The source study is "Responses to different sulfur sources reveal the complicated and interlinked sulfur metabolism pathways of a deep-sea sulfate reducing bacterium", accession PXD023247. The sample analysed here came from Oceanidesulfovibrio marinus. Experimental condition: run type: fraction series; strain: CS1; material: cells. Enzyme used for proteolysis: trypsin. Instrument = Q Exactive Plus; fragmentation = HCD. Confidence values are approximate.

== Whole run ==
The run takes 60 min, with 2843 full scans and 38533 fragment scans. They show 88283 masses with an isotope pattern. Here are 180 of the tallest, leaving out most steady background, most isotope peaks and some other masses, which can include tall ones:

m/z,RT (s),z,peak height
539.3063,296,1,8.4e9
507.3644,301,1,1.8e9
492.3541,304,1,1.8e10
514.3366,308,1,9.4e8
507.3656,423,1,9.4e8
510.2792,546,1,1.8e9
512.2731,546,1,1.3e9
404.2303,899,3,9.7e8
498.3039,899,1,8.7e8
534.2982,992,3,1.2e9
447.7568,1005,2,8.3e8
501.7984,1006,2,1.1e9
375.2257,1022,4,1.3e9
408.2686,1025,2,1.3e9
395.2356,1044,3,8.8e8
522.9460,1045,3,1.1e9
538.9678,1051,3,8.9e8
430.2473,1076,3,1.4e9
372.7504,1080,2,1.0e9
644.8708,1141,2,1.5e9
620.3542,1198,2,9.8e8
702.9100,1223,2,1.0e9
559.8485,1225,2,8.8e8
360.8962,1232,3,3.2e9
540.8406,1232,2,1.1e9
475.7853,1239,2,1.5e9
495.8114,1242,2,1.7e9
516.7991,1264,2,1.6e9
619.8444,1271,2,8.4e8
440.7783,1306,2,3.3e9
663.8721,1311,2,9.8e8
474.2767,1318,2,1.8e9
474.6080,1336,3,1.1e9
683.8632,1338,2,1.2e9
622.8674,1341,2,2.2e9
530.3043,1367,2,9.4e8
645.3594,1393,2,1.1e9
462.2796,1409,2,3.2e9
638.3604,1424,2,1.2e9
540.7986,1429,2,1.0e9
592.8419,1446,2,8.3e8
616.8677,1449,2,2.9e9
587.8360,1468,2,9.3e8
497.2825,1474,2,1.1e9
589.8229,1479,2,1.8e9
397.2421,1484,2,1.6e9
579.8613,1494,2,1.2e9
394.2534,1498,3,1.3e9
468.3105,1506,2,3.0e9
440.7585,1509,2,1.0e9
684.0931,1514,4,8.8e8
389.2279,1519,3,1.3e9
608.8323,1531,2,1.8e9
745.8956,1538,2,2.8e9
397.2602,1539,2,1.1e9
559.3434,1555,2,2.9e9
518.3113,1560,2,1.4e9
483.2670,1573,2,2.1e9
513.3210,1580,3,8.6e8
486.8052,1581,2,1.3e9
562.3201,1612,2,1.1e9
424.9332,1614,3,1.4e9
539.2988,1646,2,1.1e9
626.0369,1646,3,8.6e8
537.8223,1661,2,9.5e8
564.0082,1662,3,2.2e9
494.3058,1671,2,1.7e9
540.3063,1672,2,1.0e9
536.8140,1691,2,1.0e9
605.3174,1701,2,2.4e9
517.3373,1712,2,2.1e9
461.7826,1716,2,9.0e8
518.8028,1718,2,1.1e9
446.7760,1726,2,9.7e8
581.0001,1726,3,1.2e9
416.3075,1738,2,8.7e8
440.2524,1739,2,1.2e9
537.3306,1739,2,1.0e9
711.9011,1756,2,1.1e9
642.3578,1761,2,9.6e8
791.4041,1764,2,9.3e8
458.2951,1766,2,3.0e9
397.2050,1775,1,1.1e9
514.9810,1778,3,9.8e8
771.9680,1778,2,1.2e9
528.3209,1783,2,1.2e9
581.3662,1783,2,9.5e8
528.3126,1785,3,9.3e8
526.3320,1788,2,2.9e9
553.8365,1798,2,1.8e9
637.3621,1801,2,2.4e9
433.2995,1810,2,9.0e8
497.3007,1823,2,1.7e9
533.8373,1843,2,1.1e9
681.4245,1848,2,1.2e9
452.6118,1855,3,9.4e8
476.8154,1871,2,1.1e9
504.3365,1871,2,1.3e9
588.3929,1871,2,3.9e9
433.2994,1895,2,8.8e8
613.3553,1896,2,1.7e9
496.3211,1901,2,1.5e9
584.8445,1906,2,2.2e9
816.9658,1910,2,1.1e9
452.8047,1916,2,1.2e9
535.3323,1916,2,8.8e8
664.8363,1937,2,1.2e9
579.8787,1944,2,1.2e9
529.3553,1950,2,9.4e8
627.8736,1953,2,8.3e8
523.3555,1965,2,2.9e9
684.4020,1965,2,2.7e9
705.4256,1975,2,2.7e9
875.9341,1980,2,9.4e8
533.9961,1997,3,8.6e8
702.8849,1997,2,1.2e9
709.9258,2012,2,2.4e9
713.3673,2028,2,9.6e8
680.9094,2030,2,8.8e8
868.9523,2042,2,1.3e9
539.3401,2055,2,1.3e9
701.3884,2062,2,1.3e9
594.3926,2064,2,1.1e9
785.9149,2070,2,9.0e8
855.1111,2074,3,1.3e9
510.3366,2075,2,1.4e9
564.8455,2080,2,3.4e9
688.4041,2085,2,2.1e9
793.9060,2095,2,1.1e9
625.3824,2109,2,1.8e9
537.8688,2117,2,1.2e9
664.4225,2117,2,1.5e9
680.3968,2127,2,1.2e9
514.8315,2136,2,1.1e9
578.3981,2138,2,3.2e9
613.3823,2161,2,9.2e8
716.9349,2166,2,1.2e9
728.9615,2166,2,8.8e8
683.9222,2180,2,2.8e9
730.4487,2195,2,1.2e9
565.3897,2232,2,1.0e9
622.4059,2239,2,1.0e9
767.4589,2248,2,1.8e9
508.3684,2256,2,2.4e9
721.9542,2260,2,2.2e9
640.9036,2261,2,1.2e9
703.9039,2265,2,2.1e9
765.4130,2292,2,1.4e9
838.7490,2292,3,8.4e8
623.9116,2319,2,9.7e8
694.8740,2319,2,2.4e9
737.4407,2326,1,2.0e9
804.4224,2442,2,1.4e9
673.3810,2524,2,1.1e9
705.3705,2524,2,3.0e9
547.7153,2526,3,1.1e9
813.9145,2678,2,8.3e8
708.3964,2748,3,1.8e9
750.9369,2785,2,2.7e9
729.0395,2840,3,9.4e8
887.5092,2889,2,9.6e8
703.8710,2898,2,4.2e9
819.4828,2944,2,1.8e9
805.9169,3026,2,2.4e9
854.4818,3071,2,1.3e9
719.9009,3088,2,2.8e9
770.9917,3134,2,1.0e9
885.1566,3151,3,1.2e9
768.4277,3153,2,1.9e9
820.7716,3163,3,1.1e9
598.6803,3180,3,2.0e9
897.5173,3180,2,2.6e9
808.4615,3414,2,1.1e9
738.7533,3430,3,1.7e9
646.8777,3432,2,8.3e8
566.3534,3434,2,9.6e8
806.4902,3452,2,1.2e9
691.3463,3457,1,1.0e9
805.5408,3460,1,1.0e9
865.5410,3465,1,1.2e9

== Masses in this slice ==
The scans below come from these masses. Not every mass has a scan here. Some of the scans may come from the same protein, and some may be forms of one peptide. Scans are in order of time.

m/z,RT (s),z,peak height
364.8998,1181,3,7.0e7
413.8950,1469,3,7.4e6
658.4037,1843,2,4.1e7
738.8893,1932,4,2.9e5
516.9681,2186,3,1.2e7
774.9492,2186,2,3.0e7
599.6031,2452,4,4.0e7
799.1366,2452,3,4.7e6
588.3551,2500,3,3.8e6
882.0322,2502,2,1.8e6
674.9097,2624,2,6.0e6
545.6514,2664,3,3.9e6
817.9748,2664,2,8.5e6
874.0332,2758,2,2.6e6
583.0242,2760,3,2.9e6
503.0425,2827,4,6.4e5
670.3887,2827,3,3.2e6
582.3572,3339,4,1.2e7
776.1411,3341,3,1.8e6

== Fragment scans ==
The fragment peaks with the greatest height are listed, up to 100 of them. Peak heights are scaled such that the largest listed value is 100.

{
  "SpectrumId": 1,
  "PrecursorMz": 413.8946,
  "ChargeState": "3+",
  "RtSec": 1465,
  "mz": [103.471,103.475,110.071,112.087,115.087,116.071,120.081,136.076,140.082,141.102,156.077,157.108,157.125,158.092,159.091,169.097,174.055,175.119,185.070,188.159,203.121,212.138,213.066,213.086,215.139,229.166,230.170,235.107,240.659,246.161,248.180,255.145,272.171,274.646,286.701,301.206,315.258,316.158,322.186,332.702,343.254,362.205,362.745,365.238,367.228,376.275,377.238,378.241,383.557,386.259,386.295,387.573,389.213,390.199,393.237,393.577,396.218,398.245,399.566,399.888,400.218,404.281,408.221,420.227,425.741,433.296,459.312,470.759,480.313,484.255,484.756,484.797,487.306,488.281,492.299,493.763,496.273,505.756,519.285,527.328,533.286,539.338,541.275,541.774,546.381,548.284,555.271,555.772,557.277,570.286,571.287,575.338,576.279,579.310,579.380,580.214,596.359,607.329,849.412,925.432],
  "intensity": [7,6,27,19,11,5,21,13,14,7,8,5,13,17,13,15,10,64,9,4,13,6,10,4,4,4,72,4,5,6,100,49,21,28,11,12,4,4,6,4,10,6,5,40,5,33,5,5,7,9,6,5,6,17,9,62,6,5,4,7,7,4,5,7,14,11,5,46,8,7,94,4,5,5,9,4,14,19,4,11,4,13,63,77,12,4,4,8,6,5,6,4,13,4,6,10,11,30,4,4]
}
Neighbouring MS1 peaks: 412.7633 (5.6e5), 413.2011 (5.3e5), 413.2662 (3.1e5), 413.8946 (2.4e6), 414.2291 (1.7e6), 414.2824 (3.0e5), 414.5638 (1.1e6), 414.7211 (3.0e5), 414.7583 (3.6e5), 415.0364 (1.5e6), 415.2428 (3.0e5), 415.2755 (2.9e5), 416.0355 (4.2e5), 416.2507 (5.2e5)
Suggested sequence: no confident match

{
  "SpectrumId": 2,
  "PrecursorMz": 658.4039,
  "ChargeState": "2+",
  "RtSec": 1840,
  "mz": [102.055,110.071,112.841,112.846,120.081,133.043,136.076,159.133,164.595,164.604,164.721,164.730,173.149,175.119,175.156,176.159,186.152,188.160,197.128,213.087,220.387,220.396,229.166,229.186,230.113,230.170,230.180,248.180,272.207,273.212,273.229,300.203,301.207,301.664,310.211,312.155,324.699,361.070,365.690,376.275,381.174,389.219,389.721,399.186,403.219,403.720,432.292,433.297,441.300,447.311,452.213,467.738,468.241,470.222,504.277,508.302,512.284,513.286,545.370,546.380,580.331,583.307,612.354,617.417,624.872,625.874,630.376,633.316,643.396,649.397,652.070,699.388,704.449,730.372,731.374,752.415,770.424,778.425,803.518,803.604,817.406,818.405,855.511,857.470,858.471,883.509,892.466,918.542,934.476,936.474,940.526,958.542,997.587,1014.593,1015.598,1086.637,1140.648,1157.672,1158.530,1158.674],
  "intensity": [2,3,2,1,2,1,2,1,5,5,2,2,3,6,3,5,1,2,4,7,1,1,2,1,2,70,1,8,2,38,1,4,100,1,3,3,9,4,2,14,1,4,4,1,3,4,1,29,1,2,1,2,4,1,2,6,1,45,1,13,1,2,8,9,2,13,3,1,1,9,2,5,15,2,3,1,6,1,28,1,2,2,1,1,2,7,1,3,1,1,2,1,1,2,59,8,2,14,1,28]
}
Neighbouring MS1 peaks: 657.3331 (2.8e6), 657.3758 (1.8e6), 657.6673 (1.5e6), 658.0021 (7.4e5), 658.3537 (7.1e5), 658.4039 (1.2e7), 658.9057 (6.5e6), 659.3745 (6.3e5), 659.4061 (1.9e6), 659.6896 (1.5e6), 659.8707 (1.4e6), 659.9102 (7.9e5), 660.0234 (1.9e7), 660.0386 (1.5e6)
Suggested sequence: [TMT6plex]-APDVSALGK[TMT6plex] (99%)
Labelled peaks: 213.09 is internal PD, 230.17 is tag ion, 273.21 is a1, 301.21 is b1, 312.16 is internal PDV, 376.28 is y1, 399.19 is internal PDVS, 433.30 is y2, 470.22 is internal PDVSA, 508.30 is y8++, 513.29 is b3, 546.38 is y3, 583.31 is internal PDVSAL, 612.35 is b4, 617.42 is y4, 649.40 is precursor-H2O++, 699.39 is b5, 704.45 is y5, 752.42 is b6-H2O, 770.42 is b6, 803.52 is y6, 855.51 is a7, 883.51 is b7, 918.54 is y7, 940.53 is b8, 997.59 is y8-H2O, 1015.60 is y8

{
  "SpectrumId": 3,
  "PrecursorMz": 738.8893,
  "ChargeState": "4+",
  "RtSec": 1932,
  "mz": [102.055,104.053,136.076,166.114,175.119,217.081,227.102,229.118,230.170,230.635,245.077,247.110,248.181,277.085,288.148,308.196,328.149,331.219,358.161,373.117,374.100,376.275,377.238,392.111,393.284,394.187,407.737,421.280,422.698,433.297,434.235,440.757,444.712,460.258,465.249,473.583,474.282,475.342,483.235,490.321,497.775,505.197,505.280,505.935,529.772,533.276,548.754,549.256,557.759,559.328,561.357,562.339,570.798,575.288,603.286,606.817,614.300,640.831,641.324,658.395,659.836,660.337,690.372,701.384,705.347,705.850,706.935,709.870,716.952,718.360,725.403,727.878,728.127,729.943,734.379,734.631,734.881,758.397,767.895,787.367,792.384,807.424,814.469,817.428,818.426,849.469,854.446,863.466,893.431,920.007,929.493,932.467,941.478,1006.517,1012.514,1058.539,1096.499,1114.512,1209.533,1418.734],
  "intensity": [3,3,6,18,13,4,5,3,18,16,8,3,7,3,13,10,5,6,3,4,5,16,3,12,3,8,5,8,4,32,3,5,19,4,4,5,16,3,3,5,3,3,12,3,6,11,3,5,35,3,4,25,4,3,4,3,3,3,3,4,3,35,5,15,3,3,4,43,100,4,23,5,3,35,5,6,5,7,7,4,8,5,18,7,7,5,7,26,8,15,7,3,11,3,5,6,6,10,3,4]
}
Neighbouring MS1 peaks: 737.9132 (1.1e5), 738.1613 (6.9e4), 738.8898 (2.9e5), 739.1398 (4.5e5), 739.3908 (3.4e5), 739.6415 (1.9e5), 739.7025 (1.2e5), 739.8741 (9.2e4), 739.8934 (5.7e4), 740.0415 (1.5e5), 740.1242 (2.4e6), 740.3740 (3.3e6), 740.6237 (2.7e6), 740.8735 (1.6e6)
Suggested sequence: [TMT6plex]-TSDGK[TMT6plex]PC[Carbamidomethyl]DVPPLIPETPDDERR (90%)
Labelled peaks: 102.06 is immonium E, 166.11 is y2++, 175.12 is y1, 230.17 is tag ion, 230.64 is y3++, 288.15 is y4++, 308.20 is internal PPL, 328.15 is internal PET, 331.22 is b1, 373.12 is internal PC[Carbamidomethyl]D, 394.19 is y6++, 421.28 is internal PPLI, 444.71 is y7++, 460.26 is y3, 474.28 is b5++, 505.28 is a3, 533.28 is b3, 548.75 is y9-H2O++, 557.76 is y9++, 575.29 is y4, 614.30 is y10++, 660.34 is b8++, 709.87 is b9++, 734.38 is precursor-H2O++++, 734.63 is precursor-NH3++++, 734.88 is precursor-NH3++++ isotope, 758.40 is b10++, 767.90 is y13++, 787.37 is y6, 807.42 is y19+++, 817.43 is y14++, 863.47 is b12++, 920.01 is b13++, 1096.50 is y9-H2O, 1114.51 is y9, 1418.73 is b9

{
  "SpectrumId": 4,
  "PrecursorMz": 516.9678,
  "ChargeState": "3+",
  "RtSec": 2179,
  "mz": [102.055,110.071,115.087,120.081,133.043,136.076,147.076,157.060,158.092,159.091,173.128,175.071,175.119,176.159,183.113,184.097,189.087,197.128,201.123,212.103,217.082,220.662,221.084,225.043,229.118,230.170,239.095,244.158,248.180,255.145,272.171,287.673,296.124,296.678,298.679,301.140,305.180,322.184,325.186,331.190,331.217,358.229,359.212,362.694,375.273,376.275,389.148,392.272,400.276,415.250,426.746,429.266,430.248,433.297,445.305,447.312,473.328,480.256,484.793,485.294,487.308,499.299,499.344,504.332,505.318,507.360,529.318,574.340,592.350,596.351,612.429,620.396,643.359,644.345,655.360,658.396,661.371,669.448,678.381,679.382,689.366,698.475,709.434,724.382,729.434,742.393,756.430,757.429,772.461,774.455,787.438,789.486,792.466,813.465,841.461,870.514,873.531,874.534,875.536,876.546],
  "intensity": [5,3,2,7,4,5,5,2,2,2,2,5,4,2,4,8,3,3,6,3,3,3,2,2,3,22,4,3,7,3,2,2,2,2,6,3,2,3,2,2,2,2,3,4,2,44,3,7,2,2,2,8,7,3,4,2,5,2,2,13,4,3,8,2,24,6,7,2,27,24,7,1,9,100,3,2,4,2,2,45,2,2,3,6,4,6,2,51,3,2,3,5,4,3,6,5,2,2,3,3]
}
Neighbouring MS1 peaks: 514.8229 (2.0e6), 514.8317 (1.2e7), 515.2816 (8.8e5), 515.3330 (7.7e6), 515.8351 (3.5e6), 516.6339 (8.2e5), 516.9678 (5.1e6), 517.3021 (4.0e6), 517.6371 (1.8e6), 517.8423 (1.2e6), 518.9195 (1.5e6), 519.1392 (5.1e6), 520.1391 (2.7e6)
Suggested sequence: [TMT6plex]-EAVDILSSEK[TMT6plex] (99%)
Labelled peaks: 102.06 is immonium E, 147.08 is internal SS-CO, 157.06 is internal SS-H2O, 173.13 is internal LS-CO, 175.07 is internal SS, 183.11 is internal LS-H2O, 189.09 is internal SE-CO, 201.12 is internal LS, 217.08 is internal SE, 229.12 is internal DI, 230.17 is tag ion, 244.16 is y2-H2O++, 287.67 is y3-H2O++, 296.68 is y3++, 331.19 is y4-H2O++, 331.22 is a1, 359.21 is b1, 376.28 is y1, 430.25 is b2, 487.31 is y2-H2O, 505.32 is y2, 529.32 is b3, 574.34 is y3-H2O, 592.35 is y3, 644.35 is b4, 661.37 is y4-H2O, 679.38 is y4, 729.43 is a5, 757.43 is b5, 774.46 is y5-H2O, 792.47 is y5, 870.51 is b6

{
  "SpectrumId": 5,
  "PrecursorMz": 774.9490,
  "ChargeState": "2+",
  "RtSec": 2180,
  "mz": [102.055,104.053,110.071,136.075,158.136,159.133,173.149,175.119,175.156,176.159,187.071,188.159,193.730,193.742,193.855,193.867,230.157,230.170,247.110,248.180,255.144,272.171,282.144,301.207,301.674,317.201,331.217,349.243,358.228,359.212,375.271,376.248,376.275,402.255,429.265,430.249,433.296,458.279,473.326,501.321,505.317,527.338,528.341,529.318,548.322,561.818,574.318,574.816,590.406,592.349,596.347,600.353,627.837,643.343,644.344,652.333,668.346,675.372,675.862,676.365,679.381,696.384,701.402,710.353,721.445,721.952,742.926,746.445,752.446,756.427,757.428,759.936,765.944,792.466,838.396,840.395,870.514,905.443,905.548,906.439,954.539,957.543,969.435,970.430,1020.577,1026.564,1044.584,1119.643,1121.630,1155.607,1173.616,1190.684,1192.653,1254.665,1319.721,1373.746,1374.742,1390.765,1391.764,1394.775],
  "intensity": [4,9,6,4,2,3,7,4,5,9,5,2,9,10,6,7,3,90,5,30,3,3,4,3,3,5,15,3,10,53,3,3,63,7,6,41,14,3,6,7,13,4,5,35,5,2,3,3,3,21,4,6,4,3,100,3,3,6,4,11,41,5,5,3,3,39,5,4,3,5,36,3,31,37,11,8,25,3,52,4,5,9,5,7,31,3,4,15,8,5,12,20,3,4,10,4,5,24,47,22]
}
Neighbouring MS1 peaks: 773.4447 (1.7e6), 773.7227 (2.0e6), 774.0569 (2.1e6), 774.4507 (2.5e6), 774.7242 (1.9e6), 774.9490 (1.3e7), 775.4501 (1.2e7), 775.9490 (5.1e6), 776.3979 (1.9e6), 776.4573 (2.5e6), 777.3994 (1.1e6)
The same neutral mass as scan 4, in a different charge state and at about the same time. Recurring here: scan 4's b4, b5, b6, y1, y2, y3, y4 and y5.
Suggested sequence: [TMT6plex]-EAVDILSSEK[TMT6plex] (99%)
Labelled peaks: 102.06 is immonium E, 230.17 is tag ion, 331.22 is a1, 359.21 is b1, 376.28 is y1, 402.26 is a2, 430.25 is b2, 501.32 is a3, 505.32 is y2, 529.32 is b3, 592.35 is y3, 644.34 is b4, 679.38 is y4, 757.43 is b5, 765.94 is precursor-H2O++, 792.47 is y5, 870.51 is b6, 905.55 is y6, 957.54 is b7, 1020.58 is y7, 1026.56 is b8-H2O, 1044.58 is b8, 1119.64 is y8, 1155.61 is b9-H2O, 1173.62 is b9, 1190.68 is y9

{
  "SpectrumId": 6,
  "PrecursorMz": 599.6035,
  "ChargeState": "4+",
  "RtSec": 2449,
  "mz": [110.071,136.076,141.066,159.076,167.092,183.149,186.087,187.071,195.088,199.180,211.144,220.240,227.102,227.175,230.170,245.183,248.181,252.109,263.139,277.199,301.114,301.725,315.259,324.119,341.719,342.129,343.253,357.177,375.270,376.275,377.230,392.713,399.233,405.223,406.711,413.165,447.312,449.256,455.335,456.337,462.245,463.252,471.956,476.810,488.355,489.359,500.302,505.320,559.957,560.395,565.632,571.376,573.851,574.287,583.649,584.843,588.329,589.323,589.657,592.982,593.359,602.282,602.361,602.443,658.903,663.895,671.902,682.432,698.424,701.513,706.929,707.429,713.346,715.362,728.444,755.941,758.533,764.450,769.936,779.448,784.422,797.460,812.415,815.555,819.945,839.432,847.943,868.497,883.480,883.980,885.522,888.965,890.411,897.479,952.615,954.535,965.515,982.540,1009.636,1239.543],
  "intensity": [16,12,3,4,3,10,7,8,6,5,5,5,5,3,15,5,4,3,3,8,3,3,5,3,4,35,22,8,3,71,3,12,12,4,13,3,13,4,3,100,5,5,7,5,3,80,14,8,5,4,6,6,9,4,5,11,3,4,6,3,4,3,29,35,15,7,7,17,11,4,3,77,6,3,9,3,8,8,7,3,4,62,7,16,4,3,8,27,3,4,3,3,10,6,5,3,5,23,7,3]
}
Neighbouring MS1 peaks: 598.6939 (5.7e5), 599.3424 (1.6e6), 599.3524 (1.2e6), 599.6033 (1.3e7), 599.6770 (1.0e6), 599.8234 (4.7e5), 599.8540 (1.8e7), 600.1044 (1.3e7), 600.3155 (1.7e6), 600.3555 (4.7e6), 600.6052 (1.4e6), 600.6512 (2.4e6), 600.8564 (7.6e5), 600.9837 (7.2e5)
Suggested sequence: [TMT6plex]-ILPEDANPLGHGHGGVILK[TMT6plex] (99%)
Labelled peaks: 110.07 is immonium H, 159.08 is internal DA-CO, 167.09 is internal GH-CO, 183.15 is internal LP-CO, 186.09 is internal AN, 187.07 is internal DA, 195.09 is internal GH, 199.18 is internal IL-CO, 211.14 is internal LP, 227.10 is internal PE, 227.18 is internal IL, 230.17 is tag ion, 245.18 is y2++, 252.11 is internal GHG, 301.11 is internal DAN, 301.73 is y3++, 315.26 is a1, 324.12 is internal PED-H2O, 342.13 is internal PED, 343.25 is b1, 376.28 is y1, 405.22 is internal PLGH, 413.17 is internal PEDA, 456.34 is b2, 462.25 is internal PLGHG, 471.96 is y12+++, 476.81 is y7++, 489.36 is y2, 505.32 is y8++, 565.63 is b15+++, 573.85 is y9++, 602.36 is y10++, 602.44 is y3, 658.90 is y11++, 682.43 is b4, 701.51 is y4, 707.43 is y12++, 755.94 is y13-NH3++, 758.53 is y5, 764.45 is y13++, 779.45 is b5-H2O, 797.46 is b5, 815.56 is y6, 839.43 is b15-NH3++, 847.94 is b15++, 868.50 is b6, 888.97 is b16-NH3++, 897.48 is b16++, 952.62 is y7, 965.52 is b7-NH3, 982.54 is b7, 1009.64 is y8

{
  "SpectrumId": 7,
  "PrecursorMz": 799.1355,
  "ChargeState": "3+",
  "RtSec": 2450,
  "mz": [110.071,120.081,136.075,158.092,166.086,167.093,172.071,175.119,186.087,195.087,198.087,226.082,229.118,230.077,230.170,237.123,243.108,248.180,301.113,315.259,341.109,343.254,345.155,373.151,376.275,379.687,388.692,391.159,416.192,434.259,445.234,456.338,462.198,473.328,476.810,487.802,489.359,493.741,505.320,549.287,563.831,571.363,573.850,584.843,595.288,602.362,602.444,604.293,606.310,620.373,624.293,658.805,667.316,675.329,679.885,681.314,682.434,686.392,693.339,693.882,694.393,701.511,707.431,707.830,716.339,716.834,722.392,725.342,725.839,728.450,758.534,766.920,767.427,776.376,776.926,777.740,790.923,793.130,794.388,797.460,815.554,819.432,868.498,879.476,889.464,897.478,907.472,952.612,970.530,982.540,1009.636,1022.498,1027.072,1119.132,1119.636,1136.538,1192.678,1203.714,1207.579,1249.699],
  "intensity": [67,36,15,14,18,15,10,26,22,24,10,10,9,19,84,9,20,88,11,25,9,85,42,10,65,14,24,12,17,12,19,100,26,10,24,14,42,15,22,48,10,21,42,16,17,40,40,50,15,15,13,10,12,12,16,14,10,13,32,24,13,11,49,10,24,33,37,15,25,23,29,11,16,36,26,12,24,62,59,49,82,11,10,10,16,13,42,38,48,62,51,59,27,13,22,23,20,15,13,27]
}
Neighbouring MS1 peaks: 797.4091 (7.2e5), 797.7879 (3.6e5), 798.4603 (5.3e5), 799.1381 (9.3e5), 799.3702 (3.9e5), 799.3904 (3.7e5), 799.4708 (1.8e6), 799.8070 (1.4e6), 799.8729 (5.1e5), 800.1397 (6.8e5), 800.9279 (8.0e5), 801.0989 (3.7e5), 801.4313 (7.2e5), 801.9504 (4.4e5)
Same neutral mass as scan 6, in a different charge state and at about the same time. Recurring here: that scan's y6, y7, y7++, y8, y8++, y9++, y10++ and y12++.
Suggested sequence: [TMT6plex]-ILPEDANPLGHGHGGVILK[TMT6plex] (99%)
Labelled peaks: 110.07 is immonium H, 158.09 is internal AN-CO, 167.09 is internal GH-CO, 186.09 is internal AN, 195.09 is internal GH, 230.17 is tag ion, 301.11 is internal DAN, 315.26 is a1, 343.25 is b1, 376.28 is y1, 456.34 is b2, 476.81 is y7++, 489.36 is y2, 505.32 is y8++, 573.85 is y9++, 602.36 is y10++, 602.44 is y3, 682.43 is b4, 693.88 is b11++, 701.51 is y4, 707.43 is y12++, 722.39 is b12++, 758.53 is y5, 790.92 is b13++, 793.13 is precursor-H2O+++, 797.46 is b5, 815.55 is y6, 819.43 is b14++, 868.50 is b6, 897.48 is b16++, 952.61 is y7, 970.53 is y17++, 982.54 is b7, 1009.64 is y8, 1027.07 is y18++, 1192.68 is b9, 1203.71 is y10, 1249.70 is b10

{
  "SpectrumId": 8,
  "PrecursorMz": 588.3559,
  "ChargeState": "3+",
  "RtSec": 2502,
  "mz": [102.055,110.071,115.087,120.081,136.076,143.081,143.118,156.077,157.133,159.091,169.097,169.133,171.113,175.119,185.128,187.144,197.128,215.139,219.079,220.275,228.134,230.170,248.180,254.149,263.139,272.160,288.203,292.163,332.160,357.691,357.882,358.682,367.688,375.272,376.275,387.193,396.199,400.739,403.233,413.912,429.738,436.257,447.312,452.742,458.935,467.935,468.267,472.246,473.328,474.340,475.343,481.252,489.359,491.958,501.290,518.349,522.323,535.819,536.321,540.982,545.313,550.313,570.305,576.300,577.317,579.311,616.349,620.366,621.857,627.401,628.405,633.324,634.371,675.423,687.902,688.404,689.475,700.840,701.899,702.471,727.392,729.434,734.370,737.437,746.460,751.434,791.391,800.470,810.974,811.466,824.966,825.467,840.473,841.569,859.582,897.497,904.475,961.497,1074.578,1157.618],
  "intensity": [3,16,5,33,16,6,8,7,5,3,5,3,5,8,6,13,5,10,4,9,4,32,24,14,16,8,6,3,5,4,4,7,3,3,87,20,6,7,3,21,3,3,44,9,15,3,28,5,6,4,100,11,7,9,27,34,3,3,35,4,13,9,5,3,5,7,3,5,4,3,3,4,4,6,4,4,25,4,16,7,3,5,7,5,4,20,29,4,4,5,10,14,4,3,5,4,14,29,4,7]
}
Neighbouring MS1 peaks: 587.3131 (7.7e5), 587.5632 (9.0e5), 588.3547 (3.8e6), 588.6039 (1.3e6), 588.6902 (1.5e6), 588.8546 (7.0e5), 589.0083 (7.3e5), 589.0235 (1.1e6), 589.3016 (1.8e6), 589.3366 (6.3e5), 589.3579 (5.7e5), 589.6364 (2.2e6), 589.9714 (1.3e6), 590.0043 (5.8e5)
Suggested sequence: [TMT6plex]-QM[Oxidation]AGTGLGLTIVK[TMT6plex] (99%)
Labelled peaks: 228.13 is internal GLG, 230.17 is tag ion, 254.15 is internal TGL-H2O, 272.16 is internal TGL, 376.28 is y1, 475.34 is y2, 576.30 is b3, 633.32 is b4, 689.48 is y4, 727.39 is b6-CH4SO, 734.37 is b5, 791.39 is b6, 840.47 is b7-CH4SO, 841.57 is y6-H2O, 859.58 is y6, 897.50 is b8-CH4SO, 904.48 is b7, 961.50 is b8, 1074.58 is b9, 1157.62 is b10-H2O

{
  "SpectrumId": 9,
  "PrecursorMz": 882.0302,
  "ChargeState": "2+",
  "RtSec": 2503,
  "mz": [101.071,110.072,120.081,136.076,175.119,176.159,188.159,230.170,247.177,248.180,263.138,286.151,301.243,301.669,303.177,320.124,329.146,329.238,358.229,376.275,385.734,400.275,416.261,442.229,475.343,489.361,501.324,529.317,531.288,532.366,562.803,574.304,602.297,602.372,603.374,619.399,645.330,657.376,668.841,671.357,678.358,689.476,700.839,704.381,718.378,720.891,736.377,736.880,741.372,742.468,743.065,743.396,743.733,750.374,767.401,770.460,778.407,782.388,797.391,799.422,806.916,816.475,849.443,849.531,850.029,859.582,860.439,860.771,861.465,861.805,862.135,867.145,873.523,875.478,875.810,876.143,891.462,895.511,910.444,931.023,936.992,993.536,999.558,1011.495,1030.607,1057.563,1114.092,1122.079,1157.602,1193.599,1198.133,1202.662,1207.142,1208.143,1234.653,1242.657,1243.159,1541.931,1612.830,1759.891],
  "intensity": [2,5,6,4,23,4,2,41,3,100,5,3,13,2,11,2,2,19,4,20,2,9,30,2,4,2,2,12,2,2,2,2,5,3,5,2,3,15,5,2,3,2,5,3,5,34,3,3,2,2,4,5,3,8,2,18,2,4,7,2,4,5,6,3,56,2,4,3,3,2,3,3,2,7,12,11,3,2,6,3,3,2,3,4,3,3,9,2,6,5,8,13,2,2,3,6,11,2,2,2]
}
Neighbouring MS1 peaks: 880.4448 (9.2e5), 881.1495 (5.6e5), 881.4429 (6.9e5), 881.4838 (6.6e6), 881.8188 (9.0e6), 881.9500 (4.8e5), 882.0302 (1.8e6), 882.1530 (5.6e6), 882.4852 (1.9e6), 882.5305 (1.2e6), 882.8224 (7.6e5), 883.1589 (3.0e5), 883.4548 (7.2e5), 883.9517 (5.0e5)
The same neutral mass as scan 8, at another charge and at about the same time. Shared peaks include scan 8's y1, y2, y4 and y6.
Suggested sequence: [TMT6plex]-QM[Oxidation]AGTGLGLTIVK[TMT6plex] (90%)
Labelled peaks: 101.07 is immonium Q, 230.17 is tag ion, 358.23 is b1, 376.28 is y1, 475.34 is y2, 689.48 is y4, 850.03 is precursor-CH4SO++, 859.58 is y6, 873.52 is precursor-NH3++, 1057.56 is b9-NH3

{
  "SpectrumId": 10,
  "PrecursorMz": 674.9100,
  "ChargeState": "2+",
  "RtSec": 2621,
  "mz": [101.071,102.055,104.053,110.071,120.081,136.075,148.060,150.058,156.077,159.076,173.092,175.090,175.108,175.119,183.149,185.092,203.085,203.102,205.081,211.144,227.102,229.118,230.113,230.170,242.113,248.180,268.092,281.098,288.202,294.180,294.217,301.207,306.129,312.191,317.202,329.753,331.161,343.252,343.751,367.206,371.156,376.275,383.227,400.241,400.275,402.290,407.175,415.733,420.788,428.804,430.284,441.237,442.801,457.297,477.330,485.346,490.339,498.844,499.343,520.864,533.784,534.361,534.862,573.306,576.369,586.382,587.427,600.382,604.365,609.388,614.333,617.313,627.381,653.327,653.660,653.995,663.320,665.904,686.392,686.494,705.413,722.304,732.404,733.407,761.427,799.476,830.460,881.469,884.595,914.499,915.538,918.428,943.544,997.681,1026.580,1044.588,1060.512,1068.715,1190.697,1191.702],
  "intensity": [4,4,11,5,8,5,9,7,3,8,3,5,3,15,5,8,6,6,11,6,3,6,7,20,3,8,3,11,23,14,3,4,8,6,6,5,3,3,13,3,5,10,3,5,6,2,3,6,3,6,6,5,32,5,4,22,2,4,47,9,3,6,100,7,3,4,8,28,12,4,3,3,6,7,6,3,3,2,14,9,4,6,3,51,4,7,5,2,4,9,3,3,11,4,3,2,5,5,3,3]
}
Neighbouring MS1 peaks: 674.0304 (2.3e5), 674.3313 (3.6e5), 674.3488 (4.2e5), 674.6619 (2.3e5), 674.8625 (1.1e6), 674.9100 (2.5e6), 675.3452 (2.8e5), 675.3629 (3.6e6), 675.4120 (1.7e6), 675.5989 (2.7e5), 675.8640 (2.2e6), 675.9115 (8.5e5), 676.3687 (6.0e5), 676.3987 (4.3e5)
Suggested sequence: [TMT6plex]-K[TMT6plex]VPTIAMM (95%)
Labelled peaks: 104.05 is immonium M, 150.06 is y1, 230.17 is tag ion, 281.10 is y2, 294.18 is internal PTI-H2O, 312.19 is internal PTI, 383.23 is internal PTIA, 442.80 is b4++, 490.34 is b5-H2O++, 499.34 is b5++, 534.86 is b6++, 587.43 is b1, 600.38 is b7++, 663.32 is y6, 665.90 is precursor-H2O++, 686.49 is b2, 884.60 is b4, 997.68 is b5, 1068.72 is b6

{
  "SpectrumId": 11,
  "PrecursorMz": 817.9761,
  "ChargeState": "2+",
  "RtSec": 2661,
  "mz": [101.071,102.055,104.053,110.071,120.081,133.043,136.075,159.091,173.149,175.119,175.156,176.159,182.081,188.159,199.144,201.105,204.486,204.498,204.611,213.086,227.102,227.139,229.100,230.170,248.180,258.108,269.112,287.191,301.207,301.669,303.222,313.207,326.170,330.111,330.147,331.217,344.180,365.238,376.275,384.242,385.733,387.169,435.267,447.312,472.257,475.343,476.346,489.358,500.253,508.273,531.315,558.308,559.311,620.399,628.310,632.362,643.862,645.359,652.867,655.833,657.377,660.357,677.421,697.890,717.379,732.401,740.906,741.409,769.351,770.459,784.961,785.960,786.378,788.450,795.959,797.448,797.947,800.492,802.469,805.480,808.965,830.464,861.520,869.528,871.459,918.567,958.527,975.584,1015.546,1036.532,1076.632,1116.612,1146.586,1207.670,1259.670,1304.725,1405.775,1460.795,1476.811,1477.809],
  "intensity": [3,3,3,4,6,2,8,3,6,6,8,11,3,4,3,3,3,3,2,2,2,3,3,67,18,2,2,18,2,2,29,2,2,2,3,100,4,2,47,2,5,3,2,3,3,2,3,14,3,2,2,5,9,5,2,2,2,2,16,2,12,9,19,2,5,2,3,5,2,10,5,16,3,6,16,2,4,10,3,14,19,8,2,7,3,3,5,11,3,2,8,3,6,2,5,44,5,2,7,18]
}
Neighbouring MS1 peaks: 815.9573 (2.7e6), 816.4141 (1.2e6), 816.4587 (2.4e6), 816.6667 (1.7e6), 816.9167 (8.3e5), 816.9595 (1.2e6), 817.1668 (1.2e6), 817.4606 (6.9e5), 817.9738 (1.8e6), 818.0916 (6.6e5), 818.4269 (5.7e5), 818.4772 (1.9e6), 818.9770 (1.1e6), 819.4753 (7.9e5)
Suggested sequence: [TMT6plex]-TPMTGIQGMLK[TMT6plex] (99%)
Labelled peaks: 101.07 is immonium Q, 104.05 is immonium M, 201.11 is internal PM-CO, 229.10 is internal PM, 230.17 is tag ion, 303.22 is a1, 330.15 is internal PMT, 331.22 is b1, 376.28 is y1, 387.17 is internal PMTG, 489.36 is y2, 500.25 is internal PMTGI, 531.32 is a3, 559.31 is b3, 620.40 is y3, 628.31 is internal PMTGIQ, 632.36 is a4, 643.86 is y10-H2O++, 652.87 is y10++, 660.36 is b4, 677.42 is y4, 717.38 is b5, 788.45 is y5-NH3, 802.47 is a6, 805.48 is y5, 808.97 is precursor-H2O++, 830.46 is b6, 918.57 is y6, 958.53 is b7, 975.58 is y7, 1015.55 is b8, 1076.63 is y8, 1146.59 is b9, 1207.67 is y9, 1259.67 is b10, 1304.73 is y10

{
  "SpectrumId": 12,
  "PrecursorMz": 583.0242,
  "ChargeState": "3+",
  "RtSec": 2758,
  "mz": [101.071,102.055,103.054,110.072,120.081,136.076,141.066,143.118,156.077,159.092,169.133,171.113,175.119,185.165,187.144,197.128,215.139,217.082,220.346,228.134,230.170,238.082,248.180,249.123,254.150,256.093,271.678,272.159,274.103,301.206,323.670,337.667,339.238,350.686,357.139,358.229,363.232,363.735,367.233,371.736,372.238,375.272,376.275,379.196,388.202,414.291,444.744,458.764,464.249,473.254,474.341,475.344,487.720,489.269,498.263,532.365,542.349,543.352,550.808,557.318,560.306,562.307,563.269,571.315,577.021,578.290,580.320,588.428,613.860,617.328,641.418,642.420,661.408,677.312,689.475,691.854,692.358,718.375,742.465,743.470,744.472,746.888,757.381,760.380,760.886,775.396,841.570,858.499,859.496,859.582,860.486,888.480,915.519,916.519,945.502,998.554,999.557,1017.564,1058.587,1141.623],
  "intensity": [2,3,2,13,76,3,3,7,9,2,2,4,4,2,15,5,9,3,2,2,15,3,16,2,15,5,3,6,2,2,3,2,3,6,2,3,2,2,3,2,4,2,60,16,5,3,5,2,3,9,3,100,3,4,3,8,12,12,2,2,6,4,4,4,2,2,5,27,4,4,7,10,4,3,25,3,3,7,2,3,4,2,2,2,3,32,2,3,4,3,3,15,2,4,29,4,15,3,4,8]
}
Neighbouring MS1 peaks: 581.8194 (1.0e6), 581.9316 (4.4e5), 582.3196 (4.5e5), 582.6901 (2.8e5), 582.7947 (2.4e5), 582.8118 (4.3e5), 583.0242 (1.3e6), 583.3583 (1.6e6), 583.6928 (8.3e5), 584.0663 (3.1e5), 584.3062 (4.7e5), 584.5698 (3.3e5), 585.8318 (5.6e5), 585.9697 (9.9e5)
Compared with scan 9, the neutral mass is about 16.00 Da lighter. Shared peaks include scan 9's b1, y1, y2, y4 and y6.
Suggested sequence: [TMT6plex]-QMAGTGLGLTIVK[TMT6plex] (99%)
Labelled peaks: 101.07 is immonium Q, 143.12 is internal GL-CO, 171.11 is internal GL, 187.14 is internal LT-CO, 197.13 is internal LT-H2O, 215.14 is internal LT, 228.13 is internal GLG, 230.17 is tag ion, 254.15 is internal TGL-H2O, 272.16 is internal TGL, 358.23 is b1, 376.28 is y1, 475.34 is y2, 489.27 is b2, 560.31 is b3, 577.02 is precursor-H2O+++, 588.43 is y3, 617.33 is b4, 689.48 is y4, 718.38 is b5, 757.38 is b6-H2O, 775.40 is b6, 841.57 is y6-H2O, 859.58 is y6, 860.49 is a7, 888.48 is b7, 945.50 is b8, 1058.59 is b9, 1141.62 is b10-H2O

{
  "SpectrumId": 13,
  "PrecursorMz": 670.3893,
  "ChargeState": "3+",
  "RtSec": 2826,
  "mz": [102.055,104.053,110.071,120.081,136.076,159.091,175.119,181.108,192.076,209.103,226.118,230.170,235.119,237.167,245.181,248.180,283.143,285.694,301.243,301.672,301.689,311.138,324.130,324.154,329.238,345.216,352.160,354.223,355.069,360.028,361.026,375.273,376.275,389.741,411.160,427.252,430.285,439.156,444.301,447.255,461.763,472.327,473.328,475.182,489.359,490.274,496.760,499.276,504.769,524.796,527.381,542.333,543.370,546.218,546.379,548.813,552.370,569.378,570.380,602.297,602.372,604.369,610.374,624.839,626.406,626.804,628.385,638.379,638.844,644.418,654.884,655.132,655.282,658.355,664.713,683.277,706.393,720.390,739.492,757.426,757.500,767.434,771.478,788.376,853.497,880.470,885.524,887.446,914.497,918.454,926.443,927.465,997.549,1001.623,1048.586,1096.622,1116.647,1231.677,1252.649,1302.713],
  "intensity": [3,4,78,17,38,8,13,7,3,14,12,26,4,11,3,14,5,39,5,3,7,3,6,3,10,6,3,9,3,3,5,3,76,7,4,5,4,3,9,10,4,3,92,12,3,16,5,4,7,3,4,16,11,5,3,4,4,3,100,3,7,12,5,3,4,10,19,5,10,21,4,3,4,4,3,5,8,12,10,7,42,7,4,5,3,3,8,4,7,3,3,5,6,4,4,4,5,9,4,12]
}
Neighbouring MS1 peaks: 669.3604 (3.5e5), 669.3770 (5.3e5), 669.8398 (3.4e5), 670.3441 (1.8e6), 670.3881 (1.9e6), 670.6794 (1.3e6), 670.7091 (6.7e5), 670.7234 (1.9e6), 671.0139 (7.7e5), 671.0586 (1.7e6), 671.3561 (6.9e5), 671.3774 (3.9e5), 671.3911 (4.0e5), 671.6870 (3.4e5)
Suggested sequence: [TMT6plex]-VTLTLPFN[Deamidated]DAHPPK[TMT6plex] (99%)
Labelled peaks: 110.07 is immonium H, 120.08 is immonium F, 181.11 is internal AH-CO, 209.10 is internal AH, 230.17 is tag ion, 235.12 is internal HP, 237.17 is y2++, 285.69 is y3++, 301.24 is a1, 324.13 is internal DAH, 329.24 is b1, 354.22 is y4++, 376.28 is y1, 389.74 is y5++, 430.29 is b2, 439.16 is internal N[Deamidated]DAH, 447.26 is y6++, 473.33 is y2, 475.18 is internal PFN[Deamidated]D, 504.77 is y7++, 543.37 is b3, 546.22 is internal PFN[Deamidated]DA, 552.37 is y3-H2O, 570.38 is y3, 626.41 is b4-H2O, 644.42 is b4, 664.71 is precursor-NH3+++, 683.28 is internal PFN[Deamidated]DAH, 720.39 is b11++, 739.49 is b5-H2O, 757.50 is b5, 1001.62 is b7, 1116.65 is b8, 1231.68 is b9, 1252.65 is y9, 1302.71 is b10

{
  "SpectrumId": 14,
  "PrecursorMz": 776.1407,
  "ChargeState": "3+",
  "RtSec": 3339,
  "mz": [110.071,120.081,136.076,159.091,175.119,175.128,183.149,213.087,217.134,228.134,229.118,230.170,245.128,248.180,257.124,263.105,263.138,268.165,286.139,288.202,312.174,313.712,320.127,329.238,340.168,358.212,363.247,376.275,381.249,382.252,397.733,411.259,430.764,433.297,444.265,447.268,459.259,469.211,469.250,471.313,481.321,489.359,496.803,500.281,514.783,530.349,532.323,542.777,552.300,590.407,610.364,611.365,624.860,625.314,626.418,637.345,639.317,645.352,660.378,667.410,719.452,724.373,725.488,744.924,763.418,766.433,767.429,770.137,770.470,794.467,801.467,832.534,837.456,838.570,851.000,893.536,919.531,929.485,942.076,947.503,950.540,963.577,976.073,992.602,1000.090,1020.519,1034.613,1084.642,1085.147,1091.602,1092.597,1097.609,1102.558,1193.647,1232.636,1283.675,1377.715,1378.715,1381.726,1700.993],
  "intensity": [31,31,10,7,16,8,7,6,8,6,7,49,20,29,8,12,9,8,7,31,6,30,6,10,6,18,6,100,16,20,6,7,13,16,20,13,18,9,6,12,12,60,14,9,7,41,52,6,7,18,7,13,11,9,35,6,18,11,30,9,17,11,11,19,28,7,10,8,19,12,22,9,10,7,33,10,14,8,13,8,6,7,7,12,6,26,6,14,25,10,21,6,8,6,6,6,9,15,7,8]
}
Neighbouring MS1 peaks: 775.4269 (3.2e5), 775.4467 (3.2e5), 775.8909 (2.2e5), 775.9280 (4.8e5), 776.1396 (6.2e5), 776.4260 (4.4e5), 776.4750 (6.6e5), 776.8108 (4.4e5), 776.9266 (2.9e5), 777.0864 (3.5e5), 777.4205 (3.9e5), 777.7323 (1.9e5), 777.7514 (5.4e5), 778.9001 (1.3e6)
Suggested sequence: [TMT6plex]-VDFIRPVFVGELVHLK[TMT6plex] (99%)
Labelled peaks: 110.07 is immonium H, 120.08 is immonium F, 230.17 is tag ion, 286.14 is internal VGE, 313.71 is y3++, 329.24 is b1, 363.25 is y4++, 376.28 is y1, 430.76 is b5++, 444.27 is b2, 489.36 is y2, 626.42 is y3, 725.49 is y4, 744.92 is b11++, 770.14 is precursor-H2O+++, 770.47 is precursor-NH3+++, 801.47 is b12++, 838.57 is y5, 851.00 is b13++, 919.53 is b14++, 942.08 is y14++, 976.07 is b15++, 1700.99 is b13

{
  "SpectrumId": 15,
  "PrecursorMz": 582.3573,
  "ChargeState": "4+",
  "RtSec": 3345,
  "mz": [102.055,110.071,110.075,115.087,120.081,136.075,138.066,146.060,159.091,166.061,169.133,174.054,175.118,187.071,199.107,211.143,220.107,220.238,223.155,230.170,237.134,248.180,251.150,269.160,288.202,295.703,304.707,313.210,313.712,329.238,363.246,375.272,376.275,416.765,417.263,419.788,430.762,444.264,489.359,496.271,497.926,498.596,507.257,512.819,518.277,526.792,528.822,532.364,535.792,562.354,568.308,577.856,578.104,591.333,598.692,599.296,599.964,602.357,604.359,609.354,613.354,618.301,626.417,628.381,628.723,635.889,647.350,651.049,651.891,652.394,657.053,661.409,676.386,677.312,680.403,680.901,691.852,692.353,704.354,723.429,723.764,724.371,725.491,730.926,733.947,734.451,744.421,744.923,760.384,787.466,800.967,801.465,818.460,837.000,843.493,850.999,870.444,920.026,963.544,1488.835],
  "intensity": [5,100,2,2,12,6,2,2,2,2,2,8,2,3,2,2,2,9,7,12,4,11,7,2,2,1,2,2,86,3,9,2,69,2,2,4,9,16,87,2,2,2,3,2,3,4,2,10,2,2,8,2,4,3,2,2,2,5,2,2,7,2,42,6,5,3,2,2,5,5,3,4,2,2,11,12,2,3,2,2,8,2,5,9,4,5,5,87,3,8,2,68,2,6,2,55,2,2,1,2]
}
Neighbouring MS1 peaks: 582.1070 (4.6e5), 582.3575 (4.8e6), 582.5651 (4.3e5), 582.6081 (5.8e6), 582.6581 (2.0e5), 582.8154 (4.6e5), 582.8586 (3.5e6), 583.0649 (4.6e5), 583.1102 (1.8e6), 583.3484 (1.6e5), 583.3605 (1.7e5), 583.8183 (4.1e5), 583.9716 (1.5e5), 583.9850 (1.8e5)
The same neutral mass as scan 14, in a different charge state and at about the same time. The peaks in common include that scan's b12++, b13++, y1, y2, y3, y3++, y4 and y4++.
Suggested sequence: [TMT6plex]-VDFIRPVFVGELVHLK[TMT6plex] (99%)
Labelled peaks: 102.06 is immonium E, 110.07 is immonium H, 120.08 is immonium F, 187.07 is internal GE, 223.16 is internal HL-CO, 230.17 is tag ion, 237.13 is internal VH, 251.15 is internal HL, 313.71 is y3++, 329.24 is b1, 363.25 is y4++, 376.28 is y1, 417.26 is internal FIR, 419.79 is y5++, 430.76 is b5++, 444.26 is b2, 489.36 is y2, 512.82 is y7++, 528.82 is b7++, 562.35 is y8++, 577.86 is precursor-H2O++++, 578.10 is precursor-NH3++++, 591.33 is b3, 602.36 is b8++, 613.35 is b14+++, 626.42 is y3, 628.38 is y14+++, 635.89 is y9++, 651.05 is b15+++, 651.89 is b9++, 652.39 is b9++ isotope, 680.40 is b10++, 680.90 is b10++ isotope, 725.49 is y4, 733.95 is y11++, 734.45 is y11++ isotope, 744.92 is b11++, 801.47 is b12++, 843.49 is b5-NH3, 851.00 is b13++, 1488.84 is b11

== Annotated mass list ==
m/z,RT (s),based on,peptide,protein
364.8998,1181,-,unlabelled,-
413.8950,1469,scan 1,unlabelled,-
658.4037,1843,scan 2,[TMT6plex]-APDVSALGK[TMT6plex],histidine kinase (A0ABX6NKW9)
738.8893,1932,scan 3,[TMT6plex]-TSDGK[TMT6plex]PC[Carbamidomethyl]DVPPLIPETPDDERR,Acyl-CoA thioesterase (A0A6P1ZJ13)
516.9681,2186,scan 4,[TMT6plex]-EAVDILSSEK[TMT6plex],histidine kinase (A0ABX6NKW9)
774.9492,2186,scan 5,[TMT6plex]-EAVDILSSEK[TMT6plex],histidine kinase (A0ABX6NKW9)
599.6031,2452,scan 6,[TMT6plex]-ILPEDANPLGHGHGGVILK[TMT6plex],Acyl-CoA thioesterase (A0A6P1ZJ13)
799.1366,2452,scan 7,[TMT6plex]-ILPEDANPLGHGHGGVILK[TMT6plex],Acyl-CoA thioesterase (A0A6P1ZJ13)
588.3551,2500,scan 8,[TMT6plex]-QM[Oxidation]AGTGLGLTIVK[TMT6plex],histidine kinase (A0ABX6NKW9)
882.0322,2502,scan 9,[TMT6plex]-QM[Oxidation]AGTGLGLTIVK[TMT6plex],histidine kinase (A0ABX6NKW9)
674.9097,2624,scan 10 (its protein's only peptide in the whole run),[TMT6plex]-K[TMT6plex]VPTIAMM,selA (rests on one peptide)
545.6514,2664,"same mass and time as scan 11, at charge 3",[TMT6plex]-TPMTGIQGMLK[TMT6plex],histidine kinase (A0ABX6NKW9)
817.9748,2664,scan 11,[TMT6plex]-TPMTGIQGMLK[TMT6plex],histidine kinase (A0ABX6NKW9)
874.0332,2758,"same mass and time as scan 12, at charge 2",[TMT6plex]-QMAGTGLGLTIVK[TMT6plex],histidine kinase (A0ABX6NKW9)
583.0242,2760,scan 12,[TMT6plex]-QMAGTGLGLTIVK[TMT6plex],histidine kinase (A0ABX6NKW9)
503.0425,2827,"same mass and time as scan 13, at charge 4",[TMT6plex]-VTLTLPFN[Deamidated]DAHPPK[TMT6plex],histidine kinase (A0ABX6NKW9)
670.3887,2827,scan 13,[TMT6plex]-VTLTLPFN[Deamidated]DAHPPK[TMT6plex],histidine kinase (A0ABX6NKW9)
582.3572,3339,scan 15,[TMT6plex]-VDFIRPVFVGELVHLK[TMT6plex],Acyl-CoA thioesterase (A0A6P1ZJ13)
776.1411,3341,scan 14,[TMT6plex]-VDFIRPVFVGELVHLK[TMT6plex],Acyl-CoA thioesterase (A0A6P1ZJ13)

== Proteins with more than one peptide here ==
- Scans 2, 4, 5, 8, 9, 11, 12 and 13: 5 peptides of histidine kinase (E8L03_18390, A0ABX6NKW9). These scans cover residues 37-45, 230-240, 403-415, 437-450 and 500-509 of its 587 residues.
- Scans 3, 6, 7, 14 and 15: 3 peptides of Acyl-CoA thioesterase (DQK91_03165, A0A6P1ZJ13). These scans cover residues 17-35, 61-76 and 117-138 of its 156 residues.